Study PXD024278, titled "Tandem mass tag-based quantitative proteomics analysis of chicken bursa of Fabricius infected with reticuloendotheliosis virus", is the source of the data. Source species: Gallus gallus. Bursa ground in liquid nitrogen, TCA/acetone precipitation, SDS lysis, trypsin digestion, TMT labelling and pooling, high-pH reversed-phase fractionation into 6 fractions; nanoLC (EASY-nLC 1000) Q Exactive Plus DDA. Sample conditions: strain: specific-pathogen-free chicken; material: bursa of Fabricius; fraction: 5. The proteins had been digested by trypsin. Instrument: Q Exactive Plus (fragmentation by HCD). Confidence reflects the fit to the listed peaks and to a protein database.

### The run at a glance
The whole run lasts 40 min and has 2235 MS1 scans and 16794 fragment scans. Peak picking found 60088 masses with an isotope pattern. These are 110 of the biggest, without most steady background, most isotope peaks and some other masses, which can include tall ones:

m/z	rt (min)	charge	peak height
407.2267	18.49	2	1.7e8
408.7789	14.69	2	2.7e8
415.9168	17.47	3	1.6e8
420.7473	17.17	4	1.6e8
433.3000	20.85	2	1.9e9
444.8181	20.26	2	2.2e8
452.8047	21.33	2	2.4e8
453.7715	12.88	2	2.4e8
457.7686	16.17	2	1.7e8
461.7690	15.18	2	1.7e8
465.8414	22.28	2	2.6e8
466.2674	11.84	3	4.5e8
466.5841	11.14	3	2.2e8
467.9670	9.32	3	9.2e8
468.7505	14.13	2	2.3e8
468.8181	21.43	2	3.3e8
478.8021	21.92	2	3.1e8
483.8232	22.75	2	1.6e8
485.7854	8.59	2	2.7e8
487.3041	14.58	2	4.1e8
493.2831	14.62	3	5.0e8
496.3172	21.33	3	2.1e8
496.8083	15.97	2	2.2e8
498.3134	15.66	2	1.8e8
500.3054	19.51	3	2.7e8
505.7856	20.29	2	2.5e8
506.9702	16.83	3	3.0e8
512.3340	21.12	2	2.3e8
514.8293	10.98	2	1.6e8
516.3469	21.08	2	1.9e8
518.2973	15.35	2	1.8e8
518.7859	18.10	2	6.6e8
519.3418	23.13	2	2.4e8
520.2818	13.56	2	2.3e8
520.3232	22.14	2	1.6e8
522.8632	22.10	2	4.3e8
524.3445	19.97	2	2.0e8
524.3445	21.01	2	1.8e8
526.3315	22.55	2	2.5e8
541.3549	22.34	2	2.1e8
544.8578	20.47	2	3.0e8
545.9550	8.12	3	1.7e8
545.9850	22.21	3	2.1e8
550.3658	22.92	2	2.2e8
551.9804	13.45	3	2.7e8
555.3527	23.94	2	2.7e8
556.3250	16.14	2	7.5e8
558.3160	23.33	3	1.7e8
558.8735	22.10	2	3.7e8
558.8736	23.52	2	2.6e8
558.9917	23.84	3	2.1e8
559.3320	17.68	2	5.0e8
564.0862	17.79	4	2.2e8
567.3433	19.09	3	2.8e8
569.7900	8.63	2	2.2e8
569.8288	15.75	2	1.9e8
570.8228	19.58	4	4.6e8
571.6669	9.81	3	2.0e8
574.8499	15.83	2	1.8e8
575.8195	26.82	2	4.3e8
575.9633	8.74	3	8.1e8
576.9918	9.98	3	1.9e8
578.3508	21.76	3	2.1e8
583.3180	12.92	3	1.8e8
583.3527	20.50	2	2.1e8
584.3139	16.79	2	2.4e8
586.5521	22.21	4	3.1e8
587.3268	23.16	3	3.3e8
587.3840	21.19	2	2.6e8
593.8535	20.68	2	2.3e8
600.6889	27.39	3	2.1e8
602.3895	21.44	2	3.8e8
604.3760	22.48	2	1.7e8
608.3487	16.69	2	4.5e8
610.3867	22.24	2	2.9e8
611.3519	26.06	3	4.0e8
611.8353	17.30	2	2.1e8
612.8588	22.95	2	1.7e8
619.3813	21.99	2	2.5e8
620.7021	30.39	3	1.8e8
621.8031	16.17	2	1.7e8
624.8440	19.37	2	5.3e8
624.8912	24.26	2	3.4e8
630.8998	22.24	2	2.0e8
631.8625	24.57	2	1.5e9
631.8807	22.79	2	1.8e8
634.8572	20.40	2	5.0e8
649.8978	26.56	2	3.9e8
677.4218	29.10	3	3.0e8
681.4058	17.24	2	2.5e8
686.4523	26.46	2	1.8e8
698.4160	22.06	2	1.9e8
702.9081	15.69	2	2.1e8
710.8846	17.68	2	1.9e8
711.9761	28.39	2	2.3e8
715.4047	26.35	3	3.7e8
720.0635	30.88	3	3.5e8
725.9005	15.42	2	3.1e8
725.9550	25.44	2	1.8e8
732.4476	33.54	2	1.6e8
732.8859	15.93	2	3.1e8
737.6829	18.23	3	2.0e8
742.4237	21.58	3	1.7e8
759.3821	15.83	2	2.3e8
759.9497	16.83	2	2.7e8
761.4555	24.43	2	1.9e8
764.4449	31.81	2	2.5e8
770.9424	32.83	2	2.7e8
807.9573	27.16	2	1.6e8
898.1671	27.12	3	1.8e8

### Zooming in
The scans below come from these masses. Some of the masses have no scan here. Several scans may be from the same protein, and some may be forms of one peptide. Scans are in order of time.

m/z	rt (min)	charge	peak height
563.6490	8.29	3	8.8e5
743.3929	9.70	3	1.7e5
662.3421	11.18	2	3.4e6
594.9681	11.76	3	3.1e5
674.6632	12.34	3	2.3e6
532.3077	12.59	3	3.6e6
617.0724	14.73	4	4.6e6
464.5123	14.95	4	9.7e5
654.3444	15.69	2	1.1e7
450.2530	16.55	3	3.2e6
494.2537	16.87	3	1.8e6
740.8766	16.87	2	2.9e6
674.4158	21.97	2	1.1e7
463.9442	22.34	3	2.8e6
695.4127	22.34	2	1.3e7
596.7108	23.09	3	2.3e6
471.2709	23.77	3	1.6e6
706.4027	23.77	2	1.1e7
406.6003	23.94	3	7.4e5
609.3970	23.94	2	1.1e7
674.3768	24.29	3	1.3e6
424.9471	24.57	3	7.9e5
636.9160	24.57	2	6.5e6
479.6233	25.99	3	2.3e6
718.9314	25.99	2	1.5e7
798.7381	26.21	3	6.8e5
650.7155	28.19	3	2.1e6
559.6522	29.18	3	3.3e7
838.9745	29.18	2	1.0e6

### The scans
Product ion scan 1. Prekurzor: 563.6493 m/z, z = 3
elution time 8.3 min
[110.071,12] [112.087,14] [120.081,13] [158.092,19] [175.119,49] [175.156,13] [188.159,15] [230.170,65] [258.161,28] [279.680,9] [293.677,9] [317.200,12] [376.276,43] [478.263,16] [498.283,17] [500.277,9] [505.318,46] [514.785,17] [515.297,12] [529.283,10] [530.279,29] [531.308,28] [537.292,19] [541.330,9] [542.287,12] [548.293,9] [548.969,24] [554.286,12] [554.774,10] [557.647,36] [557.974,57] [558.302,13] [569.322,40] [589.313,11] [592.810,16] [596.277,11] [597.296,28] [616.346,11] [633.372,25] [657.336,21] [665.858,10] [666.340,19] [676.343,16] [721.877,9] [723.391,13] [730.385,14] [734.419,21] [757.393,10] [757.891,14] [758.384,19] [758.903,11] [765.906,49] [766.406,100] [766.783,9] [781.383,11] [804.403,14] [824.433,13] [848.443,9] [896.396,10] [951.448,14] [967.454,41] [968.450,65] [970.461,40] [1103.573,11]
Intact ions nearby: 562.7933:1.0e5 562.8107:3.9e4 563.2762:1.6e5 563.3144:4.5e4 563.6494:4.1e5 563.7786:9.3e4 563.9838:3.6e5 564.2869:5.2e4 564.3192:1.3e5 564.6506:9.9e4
Peptide: [+229.1629]-ERAPGTNTQEK[+229.1629]
Estimated confidence: near certain
Source protein: RAF proto-oncogene serine/threonine-protein kinase (RAF1, P05625)
Fragment ions: 112.09 = immonium R-NH3, 230.17 = intact tag, 258.16 = b2(2+), 293.68 = b3(2+), 376.28 = y1, 478.26 = b7(2+), 498.28 = b2-NH3, 505.32 = y2, 557.65 = precursor-H2O(3+), 557.97 = precursor-NH3(3+), 569.32 = b3-NH3, 592.81 = b9(2+), 616.35 = y3-NH3, 633.37 = y3, 657.34 = b10(2+), 665.86 = y10(2+), 723.39 = b5-NH3, 734.42 = y4, 824.43 = b6-NH3, 1103.57 = y8

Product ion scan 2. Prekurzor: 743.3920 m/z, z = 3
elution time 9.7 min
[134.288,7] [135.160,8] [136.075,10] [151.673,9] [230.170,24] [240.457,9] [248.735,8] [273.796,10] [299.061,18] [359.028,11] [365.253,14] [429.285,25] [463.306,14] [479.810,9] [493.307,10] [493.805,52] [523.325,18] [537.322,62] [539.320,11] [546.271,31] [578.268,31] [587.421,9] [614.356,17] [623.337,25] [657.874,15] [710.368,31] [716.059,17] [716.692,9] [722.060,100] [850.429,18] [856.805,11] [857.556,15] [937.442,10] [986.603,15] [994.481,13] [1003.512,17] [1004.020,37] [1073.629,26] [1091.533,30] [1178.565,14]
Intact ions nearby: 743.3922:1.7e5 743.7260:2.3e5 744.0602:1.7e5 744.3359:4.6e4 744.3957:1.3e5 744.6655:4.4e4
Peptide: [+229.1629]-K[+229.1629]AAQESPGSGM[+15.9949]SC[+57.0215]SK[+229.1629]
Estimated confidence: near certain
Source protein: a variant or close relative of NADB-LER3 (NADB-LER3, F1N9C1)
Fragment ions: 230.17 = intact tag, 365.25 = b3(2+), 429.29 = b4(2+), 463.31 = y2, 493.81 = b5(2+), 537.32 = b6(2+), 546.27 = y9-CH4SO(2+), 578.27 = y9(2+), 587.42 = b1, 614.36 = b8(2+), 623.34 = y3, 657.87 = b9(2+), 710.37 = y4, 722.06 = precursor-CH4SO(3+), 850.43 = y6-CH4SO, 857.56 = b4, 986.60 = b5, 994.48 = y8-CH4SO, 1073.63 = b6, 1091.53 = y9-CH4SO, 1178.57 = y10-CH4SO

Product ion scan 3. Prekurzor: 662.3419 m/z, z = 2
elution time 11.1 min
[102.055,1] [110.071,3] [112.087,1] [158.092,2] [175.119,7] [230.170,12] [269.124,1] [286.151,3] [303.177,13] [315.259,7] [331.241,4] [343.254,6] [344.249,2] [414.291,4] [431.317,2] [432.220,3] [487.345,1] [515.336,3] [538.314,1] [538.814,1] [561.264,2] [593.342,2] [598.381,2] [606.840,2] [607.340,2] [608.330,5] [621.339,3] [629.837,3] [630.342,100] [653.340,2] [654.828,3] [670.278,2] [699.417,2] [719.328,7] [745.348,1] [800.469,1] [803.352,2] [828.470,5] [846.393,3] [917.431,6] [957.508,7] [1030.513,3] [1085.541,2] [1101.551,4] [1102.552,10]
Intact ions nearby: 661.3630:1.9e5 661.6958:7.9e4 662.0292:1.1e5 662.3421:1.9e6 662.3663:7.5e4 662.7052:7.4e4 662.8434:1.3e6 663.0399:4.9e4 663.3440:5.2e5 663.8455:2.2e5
Peptide: [+229.1629]-LATM[+15.9949]TEEQR
Estimated confidence: near certain
Source protein: Tyrosine-protein kinase BAZ1B (BAZ1B, A0A8V1AMK9)
Fragment ions: 102.06 = immonium E, 112.09 = immonium R-NH3, 158.09 = y1-NH3, 175.12 = y1, 230.17 = intact tag, 286.15 = y2-NH3, 303.18 = y2, 315.26 = a1, 343.25 = b1, 414.29 = b2, 432.22 = y3, 487.35 = a3, 515.34 = b3, 561.26 = y4, 630.34 = precursor-CH4SO(2+), 653.34 = precursor-H2O(2+), 745.35 = y6-CH4SO, 828.47 = b6-CH4SO, 846.39 = y7-CH4SO, 917.43 = y8-CH4SO, 957.51 = b7-CH4SO

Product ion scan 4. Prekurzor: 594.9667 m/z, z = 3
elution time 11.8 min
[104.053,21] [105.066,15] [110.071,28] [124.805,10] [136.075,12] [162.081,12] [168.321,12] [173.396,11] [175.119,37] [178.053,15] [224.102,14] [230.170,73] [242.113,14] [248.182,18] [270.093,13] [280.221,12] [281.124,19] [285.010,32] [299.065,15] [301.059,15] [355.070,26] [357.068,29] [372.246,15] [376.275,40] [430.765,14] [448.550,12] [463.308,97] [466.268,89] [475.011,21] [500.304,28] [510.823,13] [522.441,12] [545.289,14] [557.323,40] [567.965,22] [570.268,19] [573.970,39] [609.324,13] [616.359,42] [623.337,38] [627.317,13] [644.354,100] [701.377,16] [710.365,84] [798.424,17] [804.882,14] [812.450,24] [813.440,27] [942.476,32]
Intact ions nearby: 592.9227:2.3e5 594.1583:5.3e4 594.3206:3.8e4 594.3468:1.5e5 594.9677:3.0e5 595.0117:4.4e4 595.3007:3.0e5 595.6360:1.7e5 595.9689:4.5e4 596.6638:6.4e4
Peptide: [+229.1629]-AAQGSPGSGMSC[+57.0215]SK[+229.1629]
Estimated confidence: near certain
Source protein: a variant or close relative of NADB-LER3 (NADB-LER3, F1N9C1)
Fragment ions: 104.05 = immonium M, 224.10 = internal-GSP-H2O, 230.17 = intact tag, 242.11 = internal-GSP, 372.25 = b2, 376.28 = y1, 463.31 = y2, 500.30 = b3, 557.32 = b4, 570.27 = y9(2+), 616.36 = a5, 623.34 = y3, 644.35 = b5, 710.37 = y4, 798.42 = b7, 942.48 = b9

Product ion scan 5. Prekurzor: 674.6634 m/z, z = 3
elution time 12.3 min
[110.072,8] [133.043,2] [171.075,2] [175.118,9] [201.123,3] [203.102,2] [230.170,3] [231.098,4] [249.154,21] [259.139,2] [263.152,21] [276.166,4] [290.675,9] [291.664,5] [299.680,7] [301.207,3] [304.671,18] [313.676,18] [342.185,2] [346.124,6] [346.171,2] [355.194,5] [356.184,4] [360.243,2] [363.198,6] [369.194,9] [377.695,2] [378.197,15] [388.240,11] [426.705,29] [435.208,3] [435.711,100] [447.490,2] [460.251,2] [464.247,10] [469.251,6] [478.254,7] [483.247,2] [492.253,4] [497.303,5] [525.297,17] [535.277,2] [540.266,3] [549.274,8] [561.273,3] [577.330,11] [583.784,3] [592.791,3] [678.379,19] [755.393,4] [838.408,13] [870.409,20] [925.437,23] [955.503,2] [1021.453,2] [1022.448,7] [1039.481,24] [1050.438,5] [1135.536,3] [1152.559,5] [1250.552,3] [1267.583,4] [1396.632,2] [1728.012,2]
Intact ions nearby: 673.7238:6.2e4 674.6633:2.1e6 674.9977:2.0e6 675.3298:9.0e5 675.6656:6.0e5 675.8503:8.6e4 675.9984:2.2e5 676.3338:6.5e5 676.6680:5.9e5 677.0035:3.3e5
Peptide: [+229.1629]-ASHTEDINSC[+57.0215]TLTSTR
Estimated confidence: near certain
Source protein: RAF proto-oncogene serine/threonine-protein kinase (RAF1, P05625)
Fragment ions: 110.07 = immonium H, 133.04 = immonium C(cam), 175.12 = y1, 203.10 = internal-TE-CO, 230.17 = intact tag, 231.10 = internal-TE, 259.14 = y2-NH3, 263.15 = b3(2+), 276.17 = y2, 301.21 = b1, 304.67 = b4-H2O(2+), 313.68 = b4(2+), 346.12 = internal-TED, 346.17 = y3-NH3, 360.24 = a2, 363.20 = y3, 369.19 = b5-H2O(2+), 378.20 = b5(2+), 388.24 = b2, 426.71 = b6-H2O(2+), 435.71 = b6(2+), 464.25 = y4, 483.25 = b7-H2O(2+), 492.25 = b7(2+), 497.30 = a3, 525.30 = b3, 540.27 = b8-H2O(2+), 549.27 = b8(2+), 577.33 = y5, 583.78 = b9-H2O(2+), 592.79 = b9(2+), 678.38 = y6, 755.39 = b5, 838.41 = y7, 870.41 = b6, 925.44 = y8, 1022.45 = y9-NH3, 1039.48 = y9, 1135.54 = y10-NH3, 1152.56 = y10, 1267.58 = y11, 1396.63 = y12

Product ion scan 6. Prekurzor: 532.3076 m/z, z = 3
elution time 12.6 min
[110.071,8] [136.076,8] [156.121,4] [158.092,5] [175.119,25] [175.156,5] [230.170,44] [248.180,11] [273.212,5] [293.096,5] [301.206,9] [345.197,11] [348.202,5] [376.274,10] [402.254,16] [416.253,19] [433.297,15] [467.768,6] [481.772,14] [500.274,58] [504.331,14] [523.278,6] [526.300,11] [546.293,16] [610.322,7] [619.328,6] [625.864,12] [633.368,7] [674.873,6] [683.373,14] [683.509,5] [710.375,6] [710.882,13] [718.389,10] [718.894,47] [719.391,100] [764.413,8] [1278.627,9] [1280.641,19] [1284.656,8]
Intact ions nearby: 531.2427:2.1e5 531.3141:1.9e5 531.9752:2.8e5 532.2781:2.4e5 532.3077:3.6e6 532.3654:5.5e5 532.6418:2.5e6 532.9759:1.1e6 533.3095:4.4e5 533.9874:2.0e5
Peptide: [+229.1629]-DK[+229.1629]EMEAGK[+229.1629]
Estimated confidence: near certain
Source protein: SWI/SNF related BAF chromatin remodeling complex subunit C1 (SMARCC1, A0A8V1ADU0)
Fragment ions: 230.17 = intact tag, 345.20 = b1, 376.27 = y1, 416.25 = b3(2+), 433.30 = y2, 481.77 = b4(2+), 504.33 = y3, 526.30 = precursor-H2O(3+), 546.29 = b5(2+), 610.32 = b7(2+), 625.86 = y7(2+), 633.37 = y4, 764.41 = y5

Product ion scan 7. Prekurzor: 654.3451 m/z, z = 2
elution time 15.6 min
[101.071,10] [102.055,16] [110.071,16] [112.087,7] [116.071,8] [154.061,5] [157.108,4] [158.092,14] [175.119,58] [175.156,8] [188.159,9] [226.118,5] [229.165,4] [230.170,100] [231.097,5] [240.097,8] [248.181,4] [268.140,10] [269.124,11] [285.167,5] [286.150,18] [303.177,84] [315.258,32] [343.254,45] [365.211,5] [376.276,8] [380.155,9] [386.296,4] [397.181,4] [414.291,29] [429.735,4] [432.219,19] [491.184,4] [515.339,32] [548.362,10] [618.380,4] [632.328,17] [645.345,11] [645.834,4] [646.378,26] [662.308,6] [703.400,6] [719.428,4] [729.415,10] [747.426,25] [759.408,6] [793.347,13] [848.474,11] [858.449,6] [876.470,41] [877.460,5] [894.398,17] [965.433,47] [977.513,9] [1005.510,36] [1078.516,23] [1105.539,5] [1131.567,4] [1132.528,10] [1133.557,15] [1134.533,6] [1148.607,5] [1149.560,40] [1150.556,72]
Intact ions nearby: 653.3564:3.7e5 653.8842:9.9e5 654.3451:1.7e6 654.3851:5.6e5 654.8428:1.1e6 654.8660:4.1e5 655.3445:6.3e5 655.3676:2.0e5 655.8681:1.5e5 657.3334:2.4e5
Compared with scan 3, this peptide measures about 15.99 Da lighter. Recurring here: scan 3's b1, b2, b3, y1, y2 and y3.
Peptide: [+229.1629]-LATMTEEQR
Estimated confidence: near certain
Source protein: Tyrosine-protein kinase BAZ1B (BAZ1B, A0A8V1AMK9)
Fragment ions: 101.07 = immonium Q, 102.06 = immonium E, 112.09 = immonium R-NH3, 157.11 = y1-H2O, 158.09 = y1-NH3, 175.12 = y1, 230.17 = intact tag, 231.10 = internal-TE, 285.17 = y2-H2O, 286.15 = y2-NH3, 303.18 = y2, 315.26 = a1, 343.25 = b1, 386.30 = a2, 397.18 = y6(2+), 414.29 = b2, 432.22 = y3, 515.34 = b3, 618.38 = a4, 645.83 = precursor-NH3(2+), 646.38 = b4, 662.31 = y5, 719.43 = a5, 729.42 = b5-H2O, 747.43 = b5, 793.35 = y6, 848.47 = a6, 876.47 = b6, 894.40 = y7, 965.43 = y8, 977.51 = a7, 1005.51 = b7

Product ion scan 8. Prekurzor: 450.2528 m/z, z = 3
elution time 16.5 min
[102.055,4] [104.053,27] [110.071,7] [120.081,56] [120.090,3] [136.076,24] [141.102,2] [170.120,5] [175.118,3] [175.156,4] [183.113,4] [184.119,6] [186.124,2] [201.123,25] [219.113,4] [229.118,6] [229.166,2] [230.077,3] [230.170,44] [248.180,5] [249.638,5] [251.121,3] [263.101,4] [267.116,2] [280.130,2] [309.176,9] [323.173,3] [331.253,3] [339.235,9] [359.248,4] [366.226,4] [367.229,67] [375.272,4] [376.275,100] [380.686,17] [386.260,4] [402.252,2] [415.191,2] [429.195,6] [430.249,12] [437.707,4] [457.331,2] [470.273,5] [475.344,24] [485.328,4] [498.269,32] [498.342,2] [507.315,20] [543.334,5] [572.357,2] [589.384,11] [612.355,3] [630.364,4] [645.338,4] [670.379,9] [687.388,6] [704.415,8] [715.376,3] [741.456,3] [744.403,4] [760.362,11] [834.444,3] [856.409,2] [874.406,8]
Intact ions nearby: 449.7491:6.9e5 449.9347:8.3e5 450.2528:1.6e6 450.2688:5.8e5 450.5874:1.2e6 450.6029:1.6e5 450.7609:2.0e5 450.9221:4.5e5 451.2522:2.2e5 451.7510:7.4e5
Peptide: [+229.1629]-HMFDNVK[+229.1629]
Estimated confidence: near certain
Source protein: TIMELESS-interacting protein (TIPIN, Q5F416)
Fragment ions: 104.05 = immonium M, 110.07 = immonium H, 120.08 = immonium F, 184.12 = b1(2+), 230.08 = internal-DN, 230.17 = intact tag, 249.64 = b2(2+), 263.10 = internal-FD, 323.17 = b3(2+), 339.24 = a1, 359.25 = y1-NH3, 367.23 = b1, 376.28 = y1, 380.69 = b4(2+), 429.20 = b5-NH3(2+), 437.71 = b5(2+), 457.33 = y2-H2O, 470.27 = a2, 475.34 = y2, 498.27 = b2, 572.36 = y3-NH3, 589.38 = y3, 645.34 = b3, 687.39 = y4-NH3, 704.42 = y4, 760.36 = b4, 874.41 = b5

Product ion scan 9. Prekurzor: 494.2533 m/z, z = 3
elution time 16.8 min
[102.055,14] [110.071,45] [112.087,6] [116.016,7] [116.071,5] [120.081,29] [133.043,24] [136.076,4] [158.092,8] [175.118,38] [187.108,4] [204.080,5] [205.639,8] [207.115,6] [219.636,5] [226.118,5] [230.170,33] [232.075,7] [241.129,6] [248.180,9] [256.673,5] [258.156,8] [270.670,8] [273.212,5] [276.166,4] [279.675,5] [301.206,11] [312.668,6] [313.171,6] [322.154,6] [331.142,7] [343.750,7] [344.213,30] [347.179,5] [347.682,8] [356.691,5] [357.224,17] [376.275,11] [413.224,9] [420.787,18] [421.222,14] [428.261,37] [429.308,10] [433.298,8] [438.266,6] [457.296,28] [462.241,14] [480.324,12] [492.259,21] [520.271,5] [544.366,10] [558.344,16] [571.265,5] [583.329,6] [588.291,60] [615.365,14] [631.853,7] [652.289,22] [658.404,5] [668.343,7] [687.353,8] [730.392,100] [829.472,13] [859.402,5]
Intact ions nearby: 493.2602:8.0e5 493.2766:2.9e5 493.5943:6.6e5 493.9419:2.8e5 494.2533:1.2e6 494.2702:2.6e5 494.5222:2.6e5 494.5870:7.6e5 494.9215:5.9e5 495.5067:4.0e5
Peptide: [+229.1629]-NLTGDVC[+57.0215]AVM[+15.9949]R
Estimated confidence: near certain
Source protein: SWI/SNF related BAF chromatin remodeling complex subunit C1 (SMARCC1, A0A8V1ADU0)
Fragment ions: 112.09 = immonium R-NH3, 133.04 = immonium C(cam), 158.09 = y1-NH3, 175.12 = y1, 230.17 = intact tag, 258.16 = y2-CH4SO, 322.15 = y2, 331.14 = internal-VC[+57.0215]A, 344.21 = b1, 357.22 = y3-CH4SO, 421.22 = y3, 428.26 = y4-CH4SO, 457.30 = b2, 492.26 = y4, 558.34 = b3, 588.29 = y5-CH4SO, 615.37 = b4, 652.29 = y5, 730.39 = b5, 859.40 = y8-CH4SO

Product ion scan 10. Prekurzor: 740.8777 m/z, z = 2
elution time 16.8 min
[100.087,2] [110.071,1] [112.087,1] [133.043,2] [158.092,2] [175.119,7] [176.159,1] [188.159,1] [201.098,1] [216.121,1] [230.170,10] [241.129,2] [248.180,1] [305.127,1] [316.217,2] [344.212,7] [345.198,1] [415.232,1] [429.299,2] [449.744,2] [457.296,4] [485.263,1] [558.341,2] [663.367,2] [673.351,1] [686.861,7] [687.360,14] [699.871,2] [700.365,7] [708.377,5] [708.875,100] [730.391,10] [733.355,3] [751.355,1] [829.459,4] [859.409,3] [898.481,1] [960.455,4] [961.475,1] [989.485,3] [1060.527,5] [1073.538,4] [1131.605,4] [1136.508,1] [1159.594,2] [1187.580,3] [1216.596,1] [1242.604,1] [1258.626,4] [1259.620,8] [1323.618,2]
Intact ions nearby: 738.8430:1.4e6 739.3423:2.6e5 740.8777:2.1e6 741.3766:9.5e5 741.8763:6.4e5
The same neutral mass as scan 9, in a different charge state and at about the same time. Shared peaks include that scan's b1, b2, b3, b5 and y1.
Peptide: [+229.1629]-NLTGDVC[+57.0215]AVM[+15.9949]R
Estimated confidence: near certain
Source protein: SWI/SNF related BAF chromatin remodeling complex subunit C1 (SMARCC1, A0A8V1ADU0)
Fragment ions: 112.09 = immonium R-NH3, 133.04 = immonium C(cam), 158.09 = y1-NH3, 175.12 = y1, 230.17 = intact tag, 305.13 = y2-NH3, 316.22 = a1, 344.21 = b1, 429.30 = a2, 457.30 = b2, 558.34 = b3, 687.36 = y6-CH4SO, 708.88 = precursor-CH4SO(2+), 730.39 = b5, 751.36 = y6, 829.46 = b6, 859.41 = y8-CH4SO, 960.46 = y9-CH4SO, 989.49 = b7, 1060.53 = b8, 1073.54 = y10-CH4SO, 1131.61 = a9, 1159.59 = b9

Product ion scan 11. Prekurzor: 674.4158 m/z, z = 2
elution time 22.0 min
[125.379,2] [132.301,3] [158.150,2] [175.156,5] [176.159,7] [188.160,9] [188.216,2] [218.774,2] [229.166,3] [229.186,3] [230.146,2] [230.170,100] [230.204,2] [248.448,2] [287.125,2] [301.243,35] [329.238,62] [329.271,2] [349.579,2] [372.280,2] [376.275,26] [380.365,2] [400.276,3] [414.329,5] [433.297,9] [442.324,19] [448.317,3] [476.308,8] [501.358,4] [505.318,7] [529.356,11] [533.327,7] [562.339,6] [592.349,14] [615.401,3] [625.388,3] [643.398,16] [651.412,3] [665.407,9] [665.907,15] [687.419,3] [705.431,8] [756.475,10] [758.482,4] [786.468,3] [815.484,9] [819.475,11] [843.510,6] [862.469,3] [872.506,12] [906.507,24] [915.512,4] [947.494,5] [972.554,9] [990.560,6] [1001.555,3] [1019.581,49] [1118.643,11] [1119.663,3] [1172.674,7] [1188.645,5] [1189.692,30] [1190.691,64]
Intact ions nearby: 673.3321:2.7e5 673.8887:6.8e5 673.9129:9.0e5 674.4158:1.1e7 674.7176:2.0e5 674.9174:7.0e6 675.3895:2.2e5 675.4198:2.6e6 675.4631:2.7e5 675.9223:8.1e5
Peptide: [+229.1629]-VLSNLSEK[+229.1629]
Estimated confidence: near certain
Source protein: NADB-LER3 (NADB-LER3, F1N9C1)
Fragment ions: 230.17 = intact tag, 301.24 = a1, 329.24 = b1, 376.28 = y1, 414.33 = a2, 442.32 = b2, 501.36 = a3, 505.32 = y2, 529.36 = b3, 592.35 = y3, 615.40 = a4, 625.39 = b4-H2O, 643.40 = b4, 665.41 = precursor-H2O(2+), 665.91 = precursor-NH3(2+), 687.42 = y4-H2O, 705.43 = y4, 756.48 = b5, 819.48 = y5, 843.51 = b6, 906.51 = y6, 972.55 = b7, 1019.58 = y7

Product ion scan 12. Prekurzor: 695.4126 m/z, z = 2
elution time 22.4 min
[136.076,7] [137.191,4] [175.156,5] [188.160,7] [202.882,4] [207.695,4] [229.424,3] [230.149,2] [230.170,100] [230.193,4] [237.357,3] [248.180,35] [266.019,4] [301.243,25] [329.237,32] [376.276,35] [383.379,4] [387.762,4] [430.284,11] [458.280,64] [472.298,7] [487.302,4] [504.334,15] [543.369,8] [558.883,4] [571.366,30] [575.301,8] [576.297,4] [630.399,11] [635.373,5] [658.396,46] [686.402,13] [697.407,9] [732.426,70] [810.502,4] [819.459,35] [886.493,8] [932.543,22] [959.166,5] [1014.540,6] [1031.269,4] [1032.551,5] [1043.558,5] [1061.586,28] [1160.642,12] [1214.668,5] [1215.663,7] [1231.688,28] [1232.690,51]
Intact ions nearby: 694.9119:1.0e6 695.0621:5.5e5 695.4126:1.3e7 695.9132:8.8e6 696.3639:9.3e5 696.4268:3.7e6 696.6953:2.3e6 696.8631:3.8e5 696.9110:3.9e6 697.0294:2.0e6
Peptide: [+229.1629]-VELSPMQK[+229.1629]
Estimated confidence: near certain
Source protein: Chromodomain-helicase-DNA-binding protein 4 (CHD4, A0A8V0ZGB8)
Fragment ions: 230.17 = intact tag, 301.24 = a1, 329.24 = b1, 376.28 = y1, 430.28 = a2, 458.28 = b2, 487.30 = y2-NH3, 504.33 = y2, 543.37 = a3, 571.37 = b3, 630.40 = a4, 635.37 = y3, 658.40 = b4, 686.40 = precursor-H2O(2+), 732.43 = y4, 819.46 = y5, 886.49 = b6, 932.54 = y6, 1014.54 = b7, 1061.59 = y7

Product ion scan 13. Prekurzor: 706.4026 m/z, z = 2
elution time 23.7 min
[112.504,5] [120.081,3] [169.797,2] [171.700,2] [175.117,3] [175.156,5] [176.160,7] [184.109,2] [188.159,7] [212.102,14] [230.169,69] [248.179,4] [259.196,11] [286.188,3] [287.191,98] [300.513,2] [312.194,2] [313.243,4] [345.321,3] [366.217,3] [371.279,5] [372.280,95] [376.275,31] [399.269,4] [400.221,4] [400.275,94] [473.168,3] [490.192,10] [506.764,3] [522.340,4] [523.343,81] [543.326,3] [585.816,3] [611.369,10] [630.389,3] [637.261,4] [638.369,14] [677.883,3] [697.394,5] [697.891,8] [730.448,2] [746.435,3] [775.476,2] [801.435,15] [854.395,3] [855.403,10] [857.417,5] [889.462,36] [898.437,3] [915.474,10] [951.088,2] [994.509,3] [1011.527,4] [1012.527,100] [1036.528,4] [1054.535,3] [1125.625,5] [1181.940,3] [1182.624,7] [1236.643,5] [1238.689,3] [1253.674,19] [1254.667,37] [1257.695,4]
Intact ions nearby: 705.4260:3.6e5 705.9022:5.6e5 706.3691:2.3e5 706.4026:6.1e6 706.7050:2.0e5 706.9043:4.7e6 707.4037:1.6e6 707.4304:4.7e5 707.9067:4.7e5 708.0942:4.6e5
Peptide: [+229.1629]-GIPNYDFK[+229.1629]
Estimated confidence: near certain
Source protein: Ubiquitin recognition factor in ER-associated degradation protein 1 (UFD1, A0A8V0ZZT4)
Fragment ions: 120.08 = immonium F, 184.11 = internal-PN-CO, 212.10 = internal-PN, 230.17 = intact tag, 259.20 = a1, 287.19 = b1, 372.28 = a2, 376.28 = y1, 400.28 = b2, 490.19 = internal-PNYD, 506.76 = y6(2+), 523.34 = y2, 611.37 = b4, 637.26 = internal-PNYDF, 638.37 = y3, 697.39 = precursor-H2O(2+), 697.89 = precursor-NH3(2+), 801.44 = y4, 889.46 = b6, 915.47 = y5, 994.51 = y6-H2O, 1012.53 = y6, 1036.53 = b7

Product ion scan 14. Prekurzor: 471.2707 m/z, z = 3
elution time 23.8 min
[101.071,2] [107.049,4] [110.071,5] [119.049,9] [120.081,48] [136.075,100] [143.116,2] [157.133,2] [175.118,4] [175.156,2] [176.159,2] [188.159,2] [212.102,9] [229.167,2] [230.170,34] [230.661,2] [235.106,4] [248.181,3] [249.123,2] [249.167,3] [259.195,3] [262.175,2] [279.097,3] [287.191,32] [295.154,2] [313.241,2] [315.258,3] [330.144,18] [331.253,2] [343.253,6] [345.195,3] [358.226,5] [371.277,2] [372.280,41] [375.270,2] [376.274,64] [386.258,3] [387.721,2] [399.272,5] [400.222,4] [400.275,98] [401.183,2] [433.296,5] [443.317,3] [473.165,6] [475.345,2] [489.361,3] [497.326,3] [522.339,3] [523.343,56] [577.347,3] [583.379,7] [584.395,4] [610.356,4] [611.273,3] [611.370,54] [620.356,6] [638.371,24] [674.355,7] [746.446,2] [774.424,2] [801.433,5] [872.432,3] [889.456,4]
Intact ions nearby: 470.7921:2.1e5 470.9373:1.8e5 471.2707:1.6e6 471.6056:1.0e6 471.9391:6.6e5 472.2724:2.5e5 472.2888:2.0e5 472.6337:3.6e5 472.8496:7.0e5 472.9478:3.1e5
The same neutral mass as scan 13, in a different charge state and at about the same time. The peaks in common include that scan's b1, b2, b4, b6, y1, y2, y3 and y4.
Peptide: [+229.1629]-GIPNYDFK[+229.1629]
Estimated confidence: near certain
Source protein: Ubiquitin recognition factor in ER-associated degradation protein 1 (UFD1, A0A8V0ZZT4)
Fragment ions: 120.08 = immonium F, 136.08 = immonium Y, 212.10 = internal-PN, 230.17 = intact tag, 259.20 = a1, 262.18 = y2(2+), 279.10 = internal-YD, 287.19 = b1, 372.28 = a2, 376.27 = y1, 400.28 = b2, 497.33 = b3, 523.34 = y2, 583.38 = a4, 611.37 = b4, 620.36 = y3-H2O, 638.37 = y3, 801.43 = y4, 872.43 = b6-NH3, 889.46 = b6

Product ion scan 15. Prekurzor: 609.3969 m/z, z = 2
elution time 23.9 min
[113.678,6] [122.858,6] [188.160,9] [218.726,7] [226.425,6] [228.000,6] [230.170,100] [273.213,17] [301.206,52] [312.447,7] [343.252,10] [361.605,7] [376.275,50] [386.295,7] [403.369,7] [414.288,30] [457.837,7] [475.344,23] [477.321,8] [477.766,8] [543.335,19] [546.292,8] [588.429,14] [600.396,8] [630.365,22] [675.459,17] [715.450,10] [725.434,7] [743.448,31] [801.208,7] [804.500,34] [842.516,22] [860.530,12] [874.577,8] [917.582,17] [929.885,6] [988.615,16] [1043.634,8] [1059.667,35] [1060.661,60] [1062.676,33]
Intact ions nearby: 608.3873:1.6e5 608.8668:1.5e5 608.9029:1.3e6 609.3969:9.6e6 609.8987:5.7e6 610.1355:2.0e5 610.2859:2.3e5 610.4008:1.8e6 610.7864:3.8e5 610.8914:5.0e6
Peptide: [+229.1629]-AIESLVK[+229.1629]
Estimated confidence: near certain
Source protein: Mothers against decapentaplegic homolog (SMAD4, A0A8V0YGB2)
Fragment ions: 230.17 = intact tag, 273.21 = a1, 301.21 = b1, 376.28 = y1, 386.30 = a2, 414.29 = b2, 475.34 = y2, 543.34 = b3, 588.43 = y3, 600.40 = precursor-H2O(2+), 630.37 = b4, 675.46 = y4, 715.45 = a5, 725.43 = b5-H2O, 743.45 = b5, 804.50 = y5, 842.52 = b6, 917.58 = y6

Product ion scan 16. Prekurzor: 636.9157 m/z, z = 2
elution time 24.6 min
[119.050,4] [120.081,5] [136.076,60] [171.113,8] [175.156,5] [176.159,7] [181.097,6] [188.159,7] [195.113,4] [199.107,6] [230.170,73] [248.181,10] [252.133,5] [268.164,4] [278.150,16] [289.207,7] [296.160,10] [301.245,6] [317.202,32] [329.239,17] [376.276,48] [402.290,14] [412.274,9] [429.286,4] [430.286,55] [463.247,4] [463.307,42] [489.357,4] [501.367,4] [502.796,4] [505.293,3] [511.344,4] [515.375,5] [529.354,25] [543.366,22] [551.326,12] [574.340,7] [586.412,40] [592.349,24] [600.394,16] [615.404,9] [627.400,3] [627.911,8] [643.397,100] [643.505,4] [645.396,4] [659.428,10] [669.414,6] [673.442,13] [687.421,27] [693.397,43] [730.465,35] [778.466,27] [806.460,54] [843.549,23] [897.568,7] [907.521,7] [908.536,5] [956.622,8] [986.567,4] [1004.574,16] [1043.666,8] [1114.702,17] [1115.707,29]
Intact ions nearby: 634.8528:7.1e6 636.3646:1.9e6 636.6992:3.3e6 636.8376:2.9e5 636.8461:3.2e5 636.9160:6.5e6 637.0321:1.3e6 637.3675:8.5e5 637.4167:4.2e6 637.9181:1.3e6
Peptide: [+229.1629]-SIIGSPLK[+229.1629]
Estimated confidence: near certain
Source protein: Tyrosine-protein kinase BAZ1B (BAZ1B, A0A8V1AMK9)
Fragment ions: 230.17 = intact tag, 289.21 = a1, 317.20 = b1, 376.28 = y1, 402.29 = a2, 412.27 = b2-H2O, 430.29 = b2, 489.36 = y2, 515.38 = a3, 543.37 = b3, 586.41 = y3, 600.39 = b4, 627.91 = precursor-H2O(2+), 659.43 = a5, 669.41 = b5-H2O, 673.44 = y4, 687.42 = b5, 730.47 = y5, 843.55 = y6, 897.57 = b7, 956.62 = y7

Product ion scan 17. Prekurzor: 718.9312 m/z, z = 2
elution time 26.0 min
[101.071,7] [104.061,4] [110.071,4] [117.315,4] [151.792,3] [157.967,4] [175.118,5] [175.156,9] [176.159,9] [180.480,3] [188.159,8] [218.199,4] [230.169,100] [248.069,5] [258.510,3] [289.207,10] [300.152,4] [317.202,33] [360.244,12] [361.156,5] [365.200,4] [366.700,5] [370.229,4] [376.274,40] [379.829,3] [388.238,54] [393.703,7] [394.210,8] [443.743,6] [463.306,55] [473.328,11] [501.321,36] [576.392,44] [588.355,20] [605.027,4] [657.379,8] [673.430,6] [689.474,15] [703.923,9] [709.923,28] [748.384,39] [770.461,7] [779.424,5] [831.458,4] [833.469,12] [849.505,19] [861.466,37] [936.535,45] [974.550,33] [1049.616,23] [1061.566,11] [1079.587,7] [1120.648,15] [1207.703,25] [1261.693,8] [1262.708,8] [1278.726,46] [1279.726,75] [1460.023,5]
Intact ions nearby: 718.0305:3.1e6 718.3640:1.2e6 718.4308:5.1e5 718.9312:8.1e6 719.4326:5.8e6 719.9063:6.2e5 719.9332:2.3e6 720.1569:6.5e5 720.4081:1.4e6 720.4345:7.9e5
Peptide: [+229.1629]-SALSC[+57.0215]IISK[+229.1629]
Estimated confidence: near certain
Source protein: Tyrosine-protein kinase BAZ1B (BAZ1B, A0A8V1AMK9)
Fragment ions: 230.17 = intact tag, 248.07 = internal-SC[+57.0215], 289.21 = a1, 317.20 = b1, 360.24 = a2, 361.16 = internal-LSC[+57.0215], 370.23 = b2-H2O, 376.27 = y1, 388.24 = b2, 463.31 = y2, 473.33 = a3, 501.32 = b3, 576.39 = y3, 588.36 = b4, 689.47 = y4, 709.92 = precursor-H2O(2+), 748.38 = b5, 833.47 = a6, 849.51 = y5, 861.47 = b6, 936.54 = y6, 974.55 = b7, 1049.62 = y7, 1120.65 = y8

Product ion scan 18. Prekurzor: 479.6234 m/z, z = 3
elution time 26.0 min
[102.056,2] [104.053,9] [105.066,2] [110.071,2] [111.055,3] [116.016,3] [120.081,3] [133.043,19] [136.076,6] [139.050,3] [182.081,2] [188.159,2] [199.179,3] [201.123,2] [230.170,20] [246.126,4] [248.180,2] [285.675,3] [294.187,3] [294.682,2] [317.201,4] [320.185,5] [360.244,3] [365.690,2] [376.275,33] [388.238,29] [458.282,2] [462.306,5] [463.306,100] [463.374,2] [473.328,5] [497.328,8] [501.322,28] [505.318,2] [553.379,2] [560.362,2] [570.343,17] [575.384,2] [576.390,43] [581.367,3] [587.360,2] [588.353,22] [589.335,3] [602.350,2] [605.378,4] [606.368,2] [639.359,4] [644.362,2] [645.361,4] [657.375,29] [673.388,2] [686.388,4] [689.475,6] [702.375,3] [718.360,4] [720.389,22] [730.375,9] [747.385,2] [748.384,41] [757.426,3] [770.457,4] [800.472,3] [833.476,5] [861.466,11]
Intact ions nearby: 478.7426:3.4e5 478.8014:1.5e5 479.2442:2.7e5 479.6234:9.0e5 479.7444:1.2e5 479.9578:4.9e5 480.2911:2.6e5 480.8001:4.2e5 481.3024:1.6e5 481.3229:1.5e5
The same neutral mass as scan 17, at another charge and at about the same time. Recurring here: scan 17's b3, b4, b5, b6, y1, y2, y3 and y4.
Peptide: [+229.1629]-SALSC[+57.0215]IISK[+229.1629]
Estimated confidence: near certain
Source protein: Tyrosine-protein kinase BAZ1B (BAZ1B, A0A8V1AMK9)
Fragment ions: 133.04 = immonium C(cam), 201.12 = internal-LS, 230.17 = intact tag, 317.20 = b1, 360.24 = a2, 376.28 = y1, 388.24 = b2, 463.31 = y2, 473.33 = a3, 501.32 = b3, 560.36 = a4, 570.34 = b4-H2O, 576.39 = y3, 588.35 = b4, 689.48 = y4, 720.39 = a5, 730.38 = b5-H2O, 748.38 = b5, 833.48 = a6, 861.47 = b6

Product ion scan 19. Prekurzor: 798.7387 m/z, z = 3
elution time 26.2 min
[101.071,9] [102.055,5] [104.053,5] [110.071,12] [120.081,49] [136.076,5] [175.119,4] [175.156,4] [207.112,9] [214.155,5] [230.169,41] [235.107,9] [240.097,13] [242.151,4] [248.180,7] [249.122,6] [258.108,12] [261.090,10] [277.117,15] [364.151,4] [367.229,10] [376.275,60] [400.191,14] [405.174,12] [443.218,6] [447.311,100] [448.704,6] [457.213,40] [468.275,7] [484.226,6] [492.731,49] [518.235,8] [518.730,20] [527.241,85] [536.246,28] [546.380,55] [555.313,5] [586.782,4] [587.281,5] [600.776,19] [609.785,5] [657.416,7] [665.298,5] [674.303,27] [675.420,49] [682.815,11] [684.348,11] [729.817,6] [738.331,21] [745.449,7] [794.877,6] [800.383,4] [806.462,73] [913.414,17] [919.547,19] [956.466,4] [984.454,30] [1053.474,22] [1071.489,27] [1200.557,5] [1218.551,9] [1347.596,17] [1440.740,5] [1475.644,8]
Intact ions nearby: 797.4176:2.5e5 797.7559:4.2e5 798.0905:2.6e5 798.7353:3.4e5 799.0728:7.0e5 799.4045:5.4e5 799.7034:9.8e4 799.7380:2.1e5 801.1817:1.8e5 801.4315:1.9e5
Peptide: [+229.1629]-HTSEDNASFEQIMEVAK[+229.1629]
Estimated confidence: near certain
Source protein: DiGeorge syndrome critical region 14 (DGCR14, A0A8V0ZV89)
Fragment ions: 101.07 = immonium Q, 102.06 = immonium E, 104.05 = immonium M, 110.07 = immonium H, 120.08 = immonium F, 207.11 = internal-SF-CO, 214.16 = internal-QI-CO, 230.17 = intact tag, 235.11 = internal-SF, 240.10 = internal-EQ-H2O, 242.15 = internal-QI, 249.12 = internal-FE-CO, 258.11 = internal-EQ, 261.09 = internal-ME, 277.12 = internal-FE, 364.15 = internal-SFE, 367.23 = b1, 376.28 = y1, 400.19 = b5(2+), 405.17 = internal-FEQ, 447.31 = y2, 448.70 = b6-NH3(2+), 457.21 = b6(2+), 468.28 = b2, 492.73 = b7(2+), 527.24 = b8-H2O(2+), 536.25 = b8(2+), 546.38 = y3, 600.78 = b9-H2O(2+), 609.79 = b9(2+), 657.42 = y4-H2O, 665.30 = b10-H2O(2+), 674.30 = b10(2+), 675.42 = y4, 684.35 = b4, 729.82 = b11-NH3(2+), 738.33 = b11(2+), 794.88 = b12(2+), 806.46 = y5, 913.41 = b6, 919.55 = y6, 956.47 = a7, 984.45 = b7, 1053.47 = b8-H2O, 1071.49 = b8, 1218.55 = b9, 1347.60 = b10, 1475.64 = b11

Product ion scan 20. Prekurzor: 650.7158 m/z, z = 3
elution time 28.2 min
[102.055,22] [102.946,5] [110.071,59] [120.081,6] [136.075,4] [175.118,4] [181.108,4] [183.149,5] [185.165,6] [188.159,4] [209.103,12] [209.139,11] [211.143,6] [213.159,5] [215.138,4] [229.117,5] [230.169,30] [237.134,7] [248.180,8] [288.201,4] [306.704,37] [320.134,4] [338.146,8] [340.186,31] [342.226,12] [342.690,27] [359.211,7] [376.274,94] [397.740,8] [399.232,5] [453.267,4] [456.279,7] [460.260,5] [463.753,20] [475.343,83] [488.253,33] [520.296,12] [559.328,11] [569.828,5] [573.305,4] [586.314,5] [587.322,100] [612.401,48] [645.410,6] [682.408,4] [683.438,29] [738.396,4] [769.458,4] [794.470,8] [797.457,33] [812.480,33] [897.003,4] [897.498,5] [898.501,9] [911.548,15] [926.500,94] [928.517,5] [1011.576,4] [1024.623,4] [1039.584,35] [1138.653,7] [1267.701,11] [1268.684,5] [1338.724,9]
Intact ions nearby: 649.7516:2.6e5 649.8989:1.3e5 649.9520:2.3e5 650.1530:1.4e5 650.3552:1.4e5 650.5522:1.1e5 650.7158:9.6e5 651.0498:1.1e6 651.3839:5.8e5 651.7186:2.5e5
Peptide: [+229.1629]-EEVPLELVEAHVK[+229.1629]
Estimated confidence: near certain
Source protein: SWI/SNF related BAF chromatin remodeling complex subunit C1 (SMARCC1, A0A8V1ADU0)
Fragment ions: 102.06 = immonium E, 110.07 = immonium H, 181.11 = internal-AH-CO, 183.15 = internal-PL-CO, 185.17 = internal-LV-CO, 209.10 = internal-AH, 209.14 = internal-HV-CO, 211.14 = internal-PL, 213.16 = internal-LV, 229.12 = internal-EV, 230.17 = intact tag, 237.13 = internal-HV, 306.70 = y3(2+), 320.13 = internal-EAH-H2O, 338.15 = internal-EAH, 340.19 = internal-PLE, 342.23 = y4(2+), 359.21 = b1, 376.27 = y1, 397.74 = y5-H2O(2+), 453.27 = internal-PLEL, 456.28 = y6(2+), 460.26 = a2, 475.34 = y2, 488.25 = b2, 559.33 = a3, 587.32 = b3, 612.40 = y3, 682.41 = y10(2+), 683.44 = y4, 738.40 = b11(2+), 769.46 = a5, 794.47 = y5-H2O, 797.46 = b5, 812.48 = y5, 898.50 = a6, 911.55 = y6, 926.50 = b6, 1024.62 = y7, 1039.58 = b7, 1138.65 = b8, 1267.70 = b9, 1338.72 = b10

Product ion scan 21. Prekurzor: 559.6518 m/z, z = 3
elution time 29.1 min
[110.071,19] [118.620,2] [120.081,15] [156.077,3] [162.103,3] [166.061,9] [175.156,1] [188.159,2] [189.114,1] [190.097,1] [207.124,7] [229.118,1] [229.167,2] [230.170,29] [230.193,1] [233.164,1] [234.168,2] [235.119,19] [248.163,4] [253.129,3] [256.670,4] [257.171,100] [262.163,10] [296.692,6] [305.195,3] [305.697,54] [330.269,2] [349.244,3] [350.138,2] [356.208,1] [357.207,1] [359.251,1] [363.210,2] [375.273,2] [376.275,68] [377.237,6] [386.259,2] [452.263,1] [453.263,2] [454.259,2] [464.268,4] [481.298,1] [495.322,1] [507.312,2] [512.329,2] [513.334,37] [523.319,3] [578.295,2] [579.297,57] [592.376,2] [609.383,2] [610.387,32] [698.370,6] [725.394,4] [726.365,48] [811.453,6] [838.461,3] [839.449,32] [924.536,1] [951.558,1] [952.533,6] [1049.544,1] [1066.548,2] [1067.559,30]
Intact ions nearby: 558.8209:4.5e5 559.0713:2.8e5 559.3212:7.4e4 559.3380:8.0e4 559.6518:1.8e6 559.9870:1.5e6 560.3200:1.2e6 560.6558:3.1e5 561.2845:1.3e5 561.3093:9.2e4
Peptide: [+229.1629]-FSDFLLDPHK[+229.1629]
Estimated confidence: near certain
Source protein: Tyrosine-protein kinase BAZ1B (BAZ1B, A0A8V1AMK9)
Fragment ions: 110.07 = immonium H, 120.08 = immonium F, 207.12 = internal-PH-CO, 229.12 = internal-LD, 230.17 = intact tag, 235.12 = internal-PH, 257.17 = y2(2+), 305.70 = y3(2+), 349.24 = a1, 359.25 = y1-NH3, 363.21 = y4(2+), 376.28 = y1, 377.24 = b1, 464.27 = b2, 495.32 = y2-H2O, 513.33 = y2, 579.30 = b3, 592.38 = y3-H2O, 610.39 = y3, 698.37 = a4, 726.37 = b4, 811.45 = a5, 839.45 = b5, 924.54 = a6, 952.53 = b6, 1049.54 = b7-H2O, 1067.56 = b7

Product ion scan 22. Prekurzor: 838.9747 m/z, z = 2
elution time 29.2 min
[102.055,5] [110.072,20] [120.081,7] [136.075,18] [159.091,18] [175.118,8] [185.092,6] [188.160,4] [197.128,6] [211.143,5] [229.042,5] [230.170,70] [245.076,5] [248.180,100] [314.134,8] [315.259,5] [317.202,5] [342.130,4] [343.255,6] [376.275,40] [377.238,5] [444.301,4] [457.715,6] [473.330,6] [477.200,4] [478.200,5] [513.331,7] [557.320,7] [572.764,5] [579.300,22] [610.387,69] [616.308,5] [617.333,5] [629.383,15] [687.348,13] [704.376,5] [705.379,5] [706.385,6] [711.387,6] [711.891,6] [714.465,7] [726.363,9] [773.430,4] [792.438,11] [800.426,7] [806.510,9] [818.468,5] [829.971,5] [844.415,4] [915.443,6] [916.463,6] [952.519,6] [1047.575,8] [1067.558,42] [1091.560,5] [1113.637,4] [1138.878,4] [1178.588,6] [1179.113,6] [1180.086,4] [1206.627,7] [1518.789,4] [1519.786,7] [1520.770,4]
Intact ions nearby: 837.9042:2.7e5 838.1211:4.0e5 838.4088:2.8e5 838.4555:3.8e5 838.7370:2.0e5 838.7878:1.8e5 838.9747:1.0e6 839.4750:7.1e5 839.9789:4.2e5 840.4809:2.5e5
The same neutral mass as scan 21, in a different charge state and at about the same time. Recurring here: scan 21's b1, b3, b4, b7, y1, y2 and y3.
Peptide: [+229.1629]-FSDFLLDPHK[+229.1629]
Estimated confidence: near certain
Source protein: Tyrosine-protein kinase BAZ1B (BAZ1B, A0A8V1AMK9)
Fragment ions: 110.07 = immonium H, 120.08 = immonium F, 230.17 = intact tag, 376.28 = y1, 377.24 = b1, 513.33 = y2, 579.30 = b3, 610.39 = y3, 726.36 = b4, 829.97 = precursor-H2O(2+), 1067.56 = b7

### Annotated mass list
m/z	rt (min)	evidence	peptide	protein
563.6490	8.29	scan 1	[+229.1629]-ERAPGTNTQEK[+229.1629]	RAF1
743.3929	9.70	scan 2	[+229.1629]-K[+229.1629]AAQESPGSGM[+15.9949]SC[+57.0215]SK[+229.1629]	a variant or close relative of NADB-LER3
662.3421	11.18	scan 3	[+229.1629]-LATM[+15.9949]TEEQR	BAZ1B
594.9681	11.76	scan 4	[+229.1629]-AAQGSPGSGMSC[+57.0215]SK[+229.1629]	a variant or close relative of NADB-LER3
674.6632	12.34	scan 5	[+229.1629]-ASHTEDINSC[+57.0215]TLTSTR	RAF1
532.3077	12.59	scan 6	[+229.1629]-DK[+229.1629]EMEAGK[+229.1629]	SMARCC1
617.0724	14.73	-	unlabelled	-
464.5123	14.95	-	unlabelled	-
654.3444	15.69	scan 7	[+229.1629]-LATMTEEQR	BAZ1B
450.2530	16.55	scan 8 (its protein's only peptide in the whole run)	[+229.1629]-HMFDNVK[+229.1629]	TIPIN (rests on one peptide)
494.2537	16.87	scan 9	[+229.1629]-NLTGDVC[+57.0215]AVM[+15.9949]R	SMARCC1
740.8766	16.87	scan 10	[+229.1629]-NLTGDVC[+57.0215]AVM[+15.9949]R	SMARCC1
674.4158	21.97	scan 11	[+229.1629]-VLSNLSEK[+229.1629]	NADB-LER3
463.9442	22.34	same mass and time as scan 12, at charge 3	[+229.1629]-VELSPMQK[+229.1629]	CHD4
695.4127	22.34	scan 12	[+229.1629]-VELSPMQK[+229.1629]	CHD4
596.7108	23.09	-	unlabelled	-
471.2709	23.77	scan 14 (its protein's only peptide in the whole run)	[+229.1629]-GIPNYDFK[+229.1629]	UFD1 (rests on one peptide)
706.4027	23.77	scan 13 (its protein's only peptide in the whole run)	[+229.1629]-GIPNYDFK[+229.1629]	UFD1 (rests on one peptide)
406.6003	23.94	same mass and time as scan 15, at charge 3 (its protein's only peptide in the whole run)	[+229.1629]-AIESLVK[+229.1629]	SMAD4 (rests on one peptide)
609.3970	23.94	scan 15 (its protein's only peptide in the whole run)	[+229.1629]-AIESLVK[+229.1629]	SMAD4 (rests on one peptide)
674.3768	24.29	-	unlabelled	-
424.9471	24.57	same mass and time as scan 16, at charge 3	[+229.1629]-SIIGSPLK[+229.1629]	BAZ1B
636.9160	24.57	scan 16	[+229.1629]-SIIGSPLK[+229.1629]	BAZ1B
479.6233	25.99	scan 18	[+229.1629]-SALSC[+57.0215]IISK[+229.1629]	BAZ1B
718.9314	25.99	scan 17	[+229.1629]-SALSC[+57.0215]IISK[+229.1629]	BAZ1B
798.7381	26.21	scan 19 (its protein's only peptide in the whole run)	[+229.1629]-HTSEDNASFEQIMEVAK[+229.1629]	DGCR14 (rests on one peptide)
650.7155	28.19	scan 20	[+229.1629]-EEVPLELVEAHVK[+229.1629]	SMARCC1
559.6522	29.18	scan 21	[+229.1629]-FSDFLLDPHK[+229.1629]	BAZ1B
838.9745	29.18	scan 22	[+229.1629]-FSDFLLDPHK[+229.1629]	BAZ1B

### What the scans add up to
- Scans 1 and 5: 2 peptides of RAF proto-oncogene serine/threonine-protein kinase (RAF1, P05625). These scans cover residues 317-327 and 628-643 of its 647 residues.
- Scans 2, 4 and 11: 3 peptides of NADB-LER3 (NADB-LER3, F1N9C1) or of its close relatives.
- Scans 3, 7, 16, 17, 18, 21 and 22: 4 peptides of Tyrosine-protein kinase BAZ1B (BAZ1B, A0A8V1AMK9). These scans cover residues 289-298, 346-353, 489-497 and 531-539 of its 1489 residues.
- Scans 6, 9, 10 and 20: 3 peptides of SWI/SNF related BAF chromatin remodeling complex subunit C1 (SMARCC1, A0A8V1ADU0). These scans cover residues 518-528, 731-743 and 851-858 of its 1102 residues.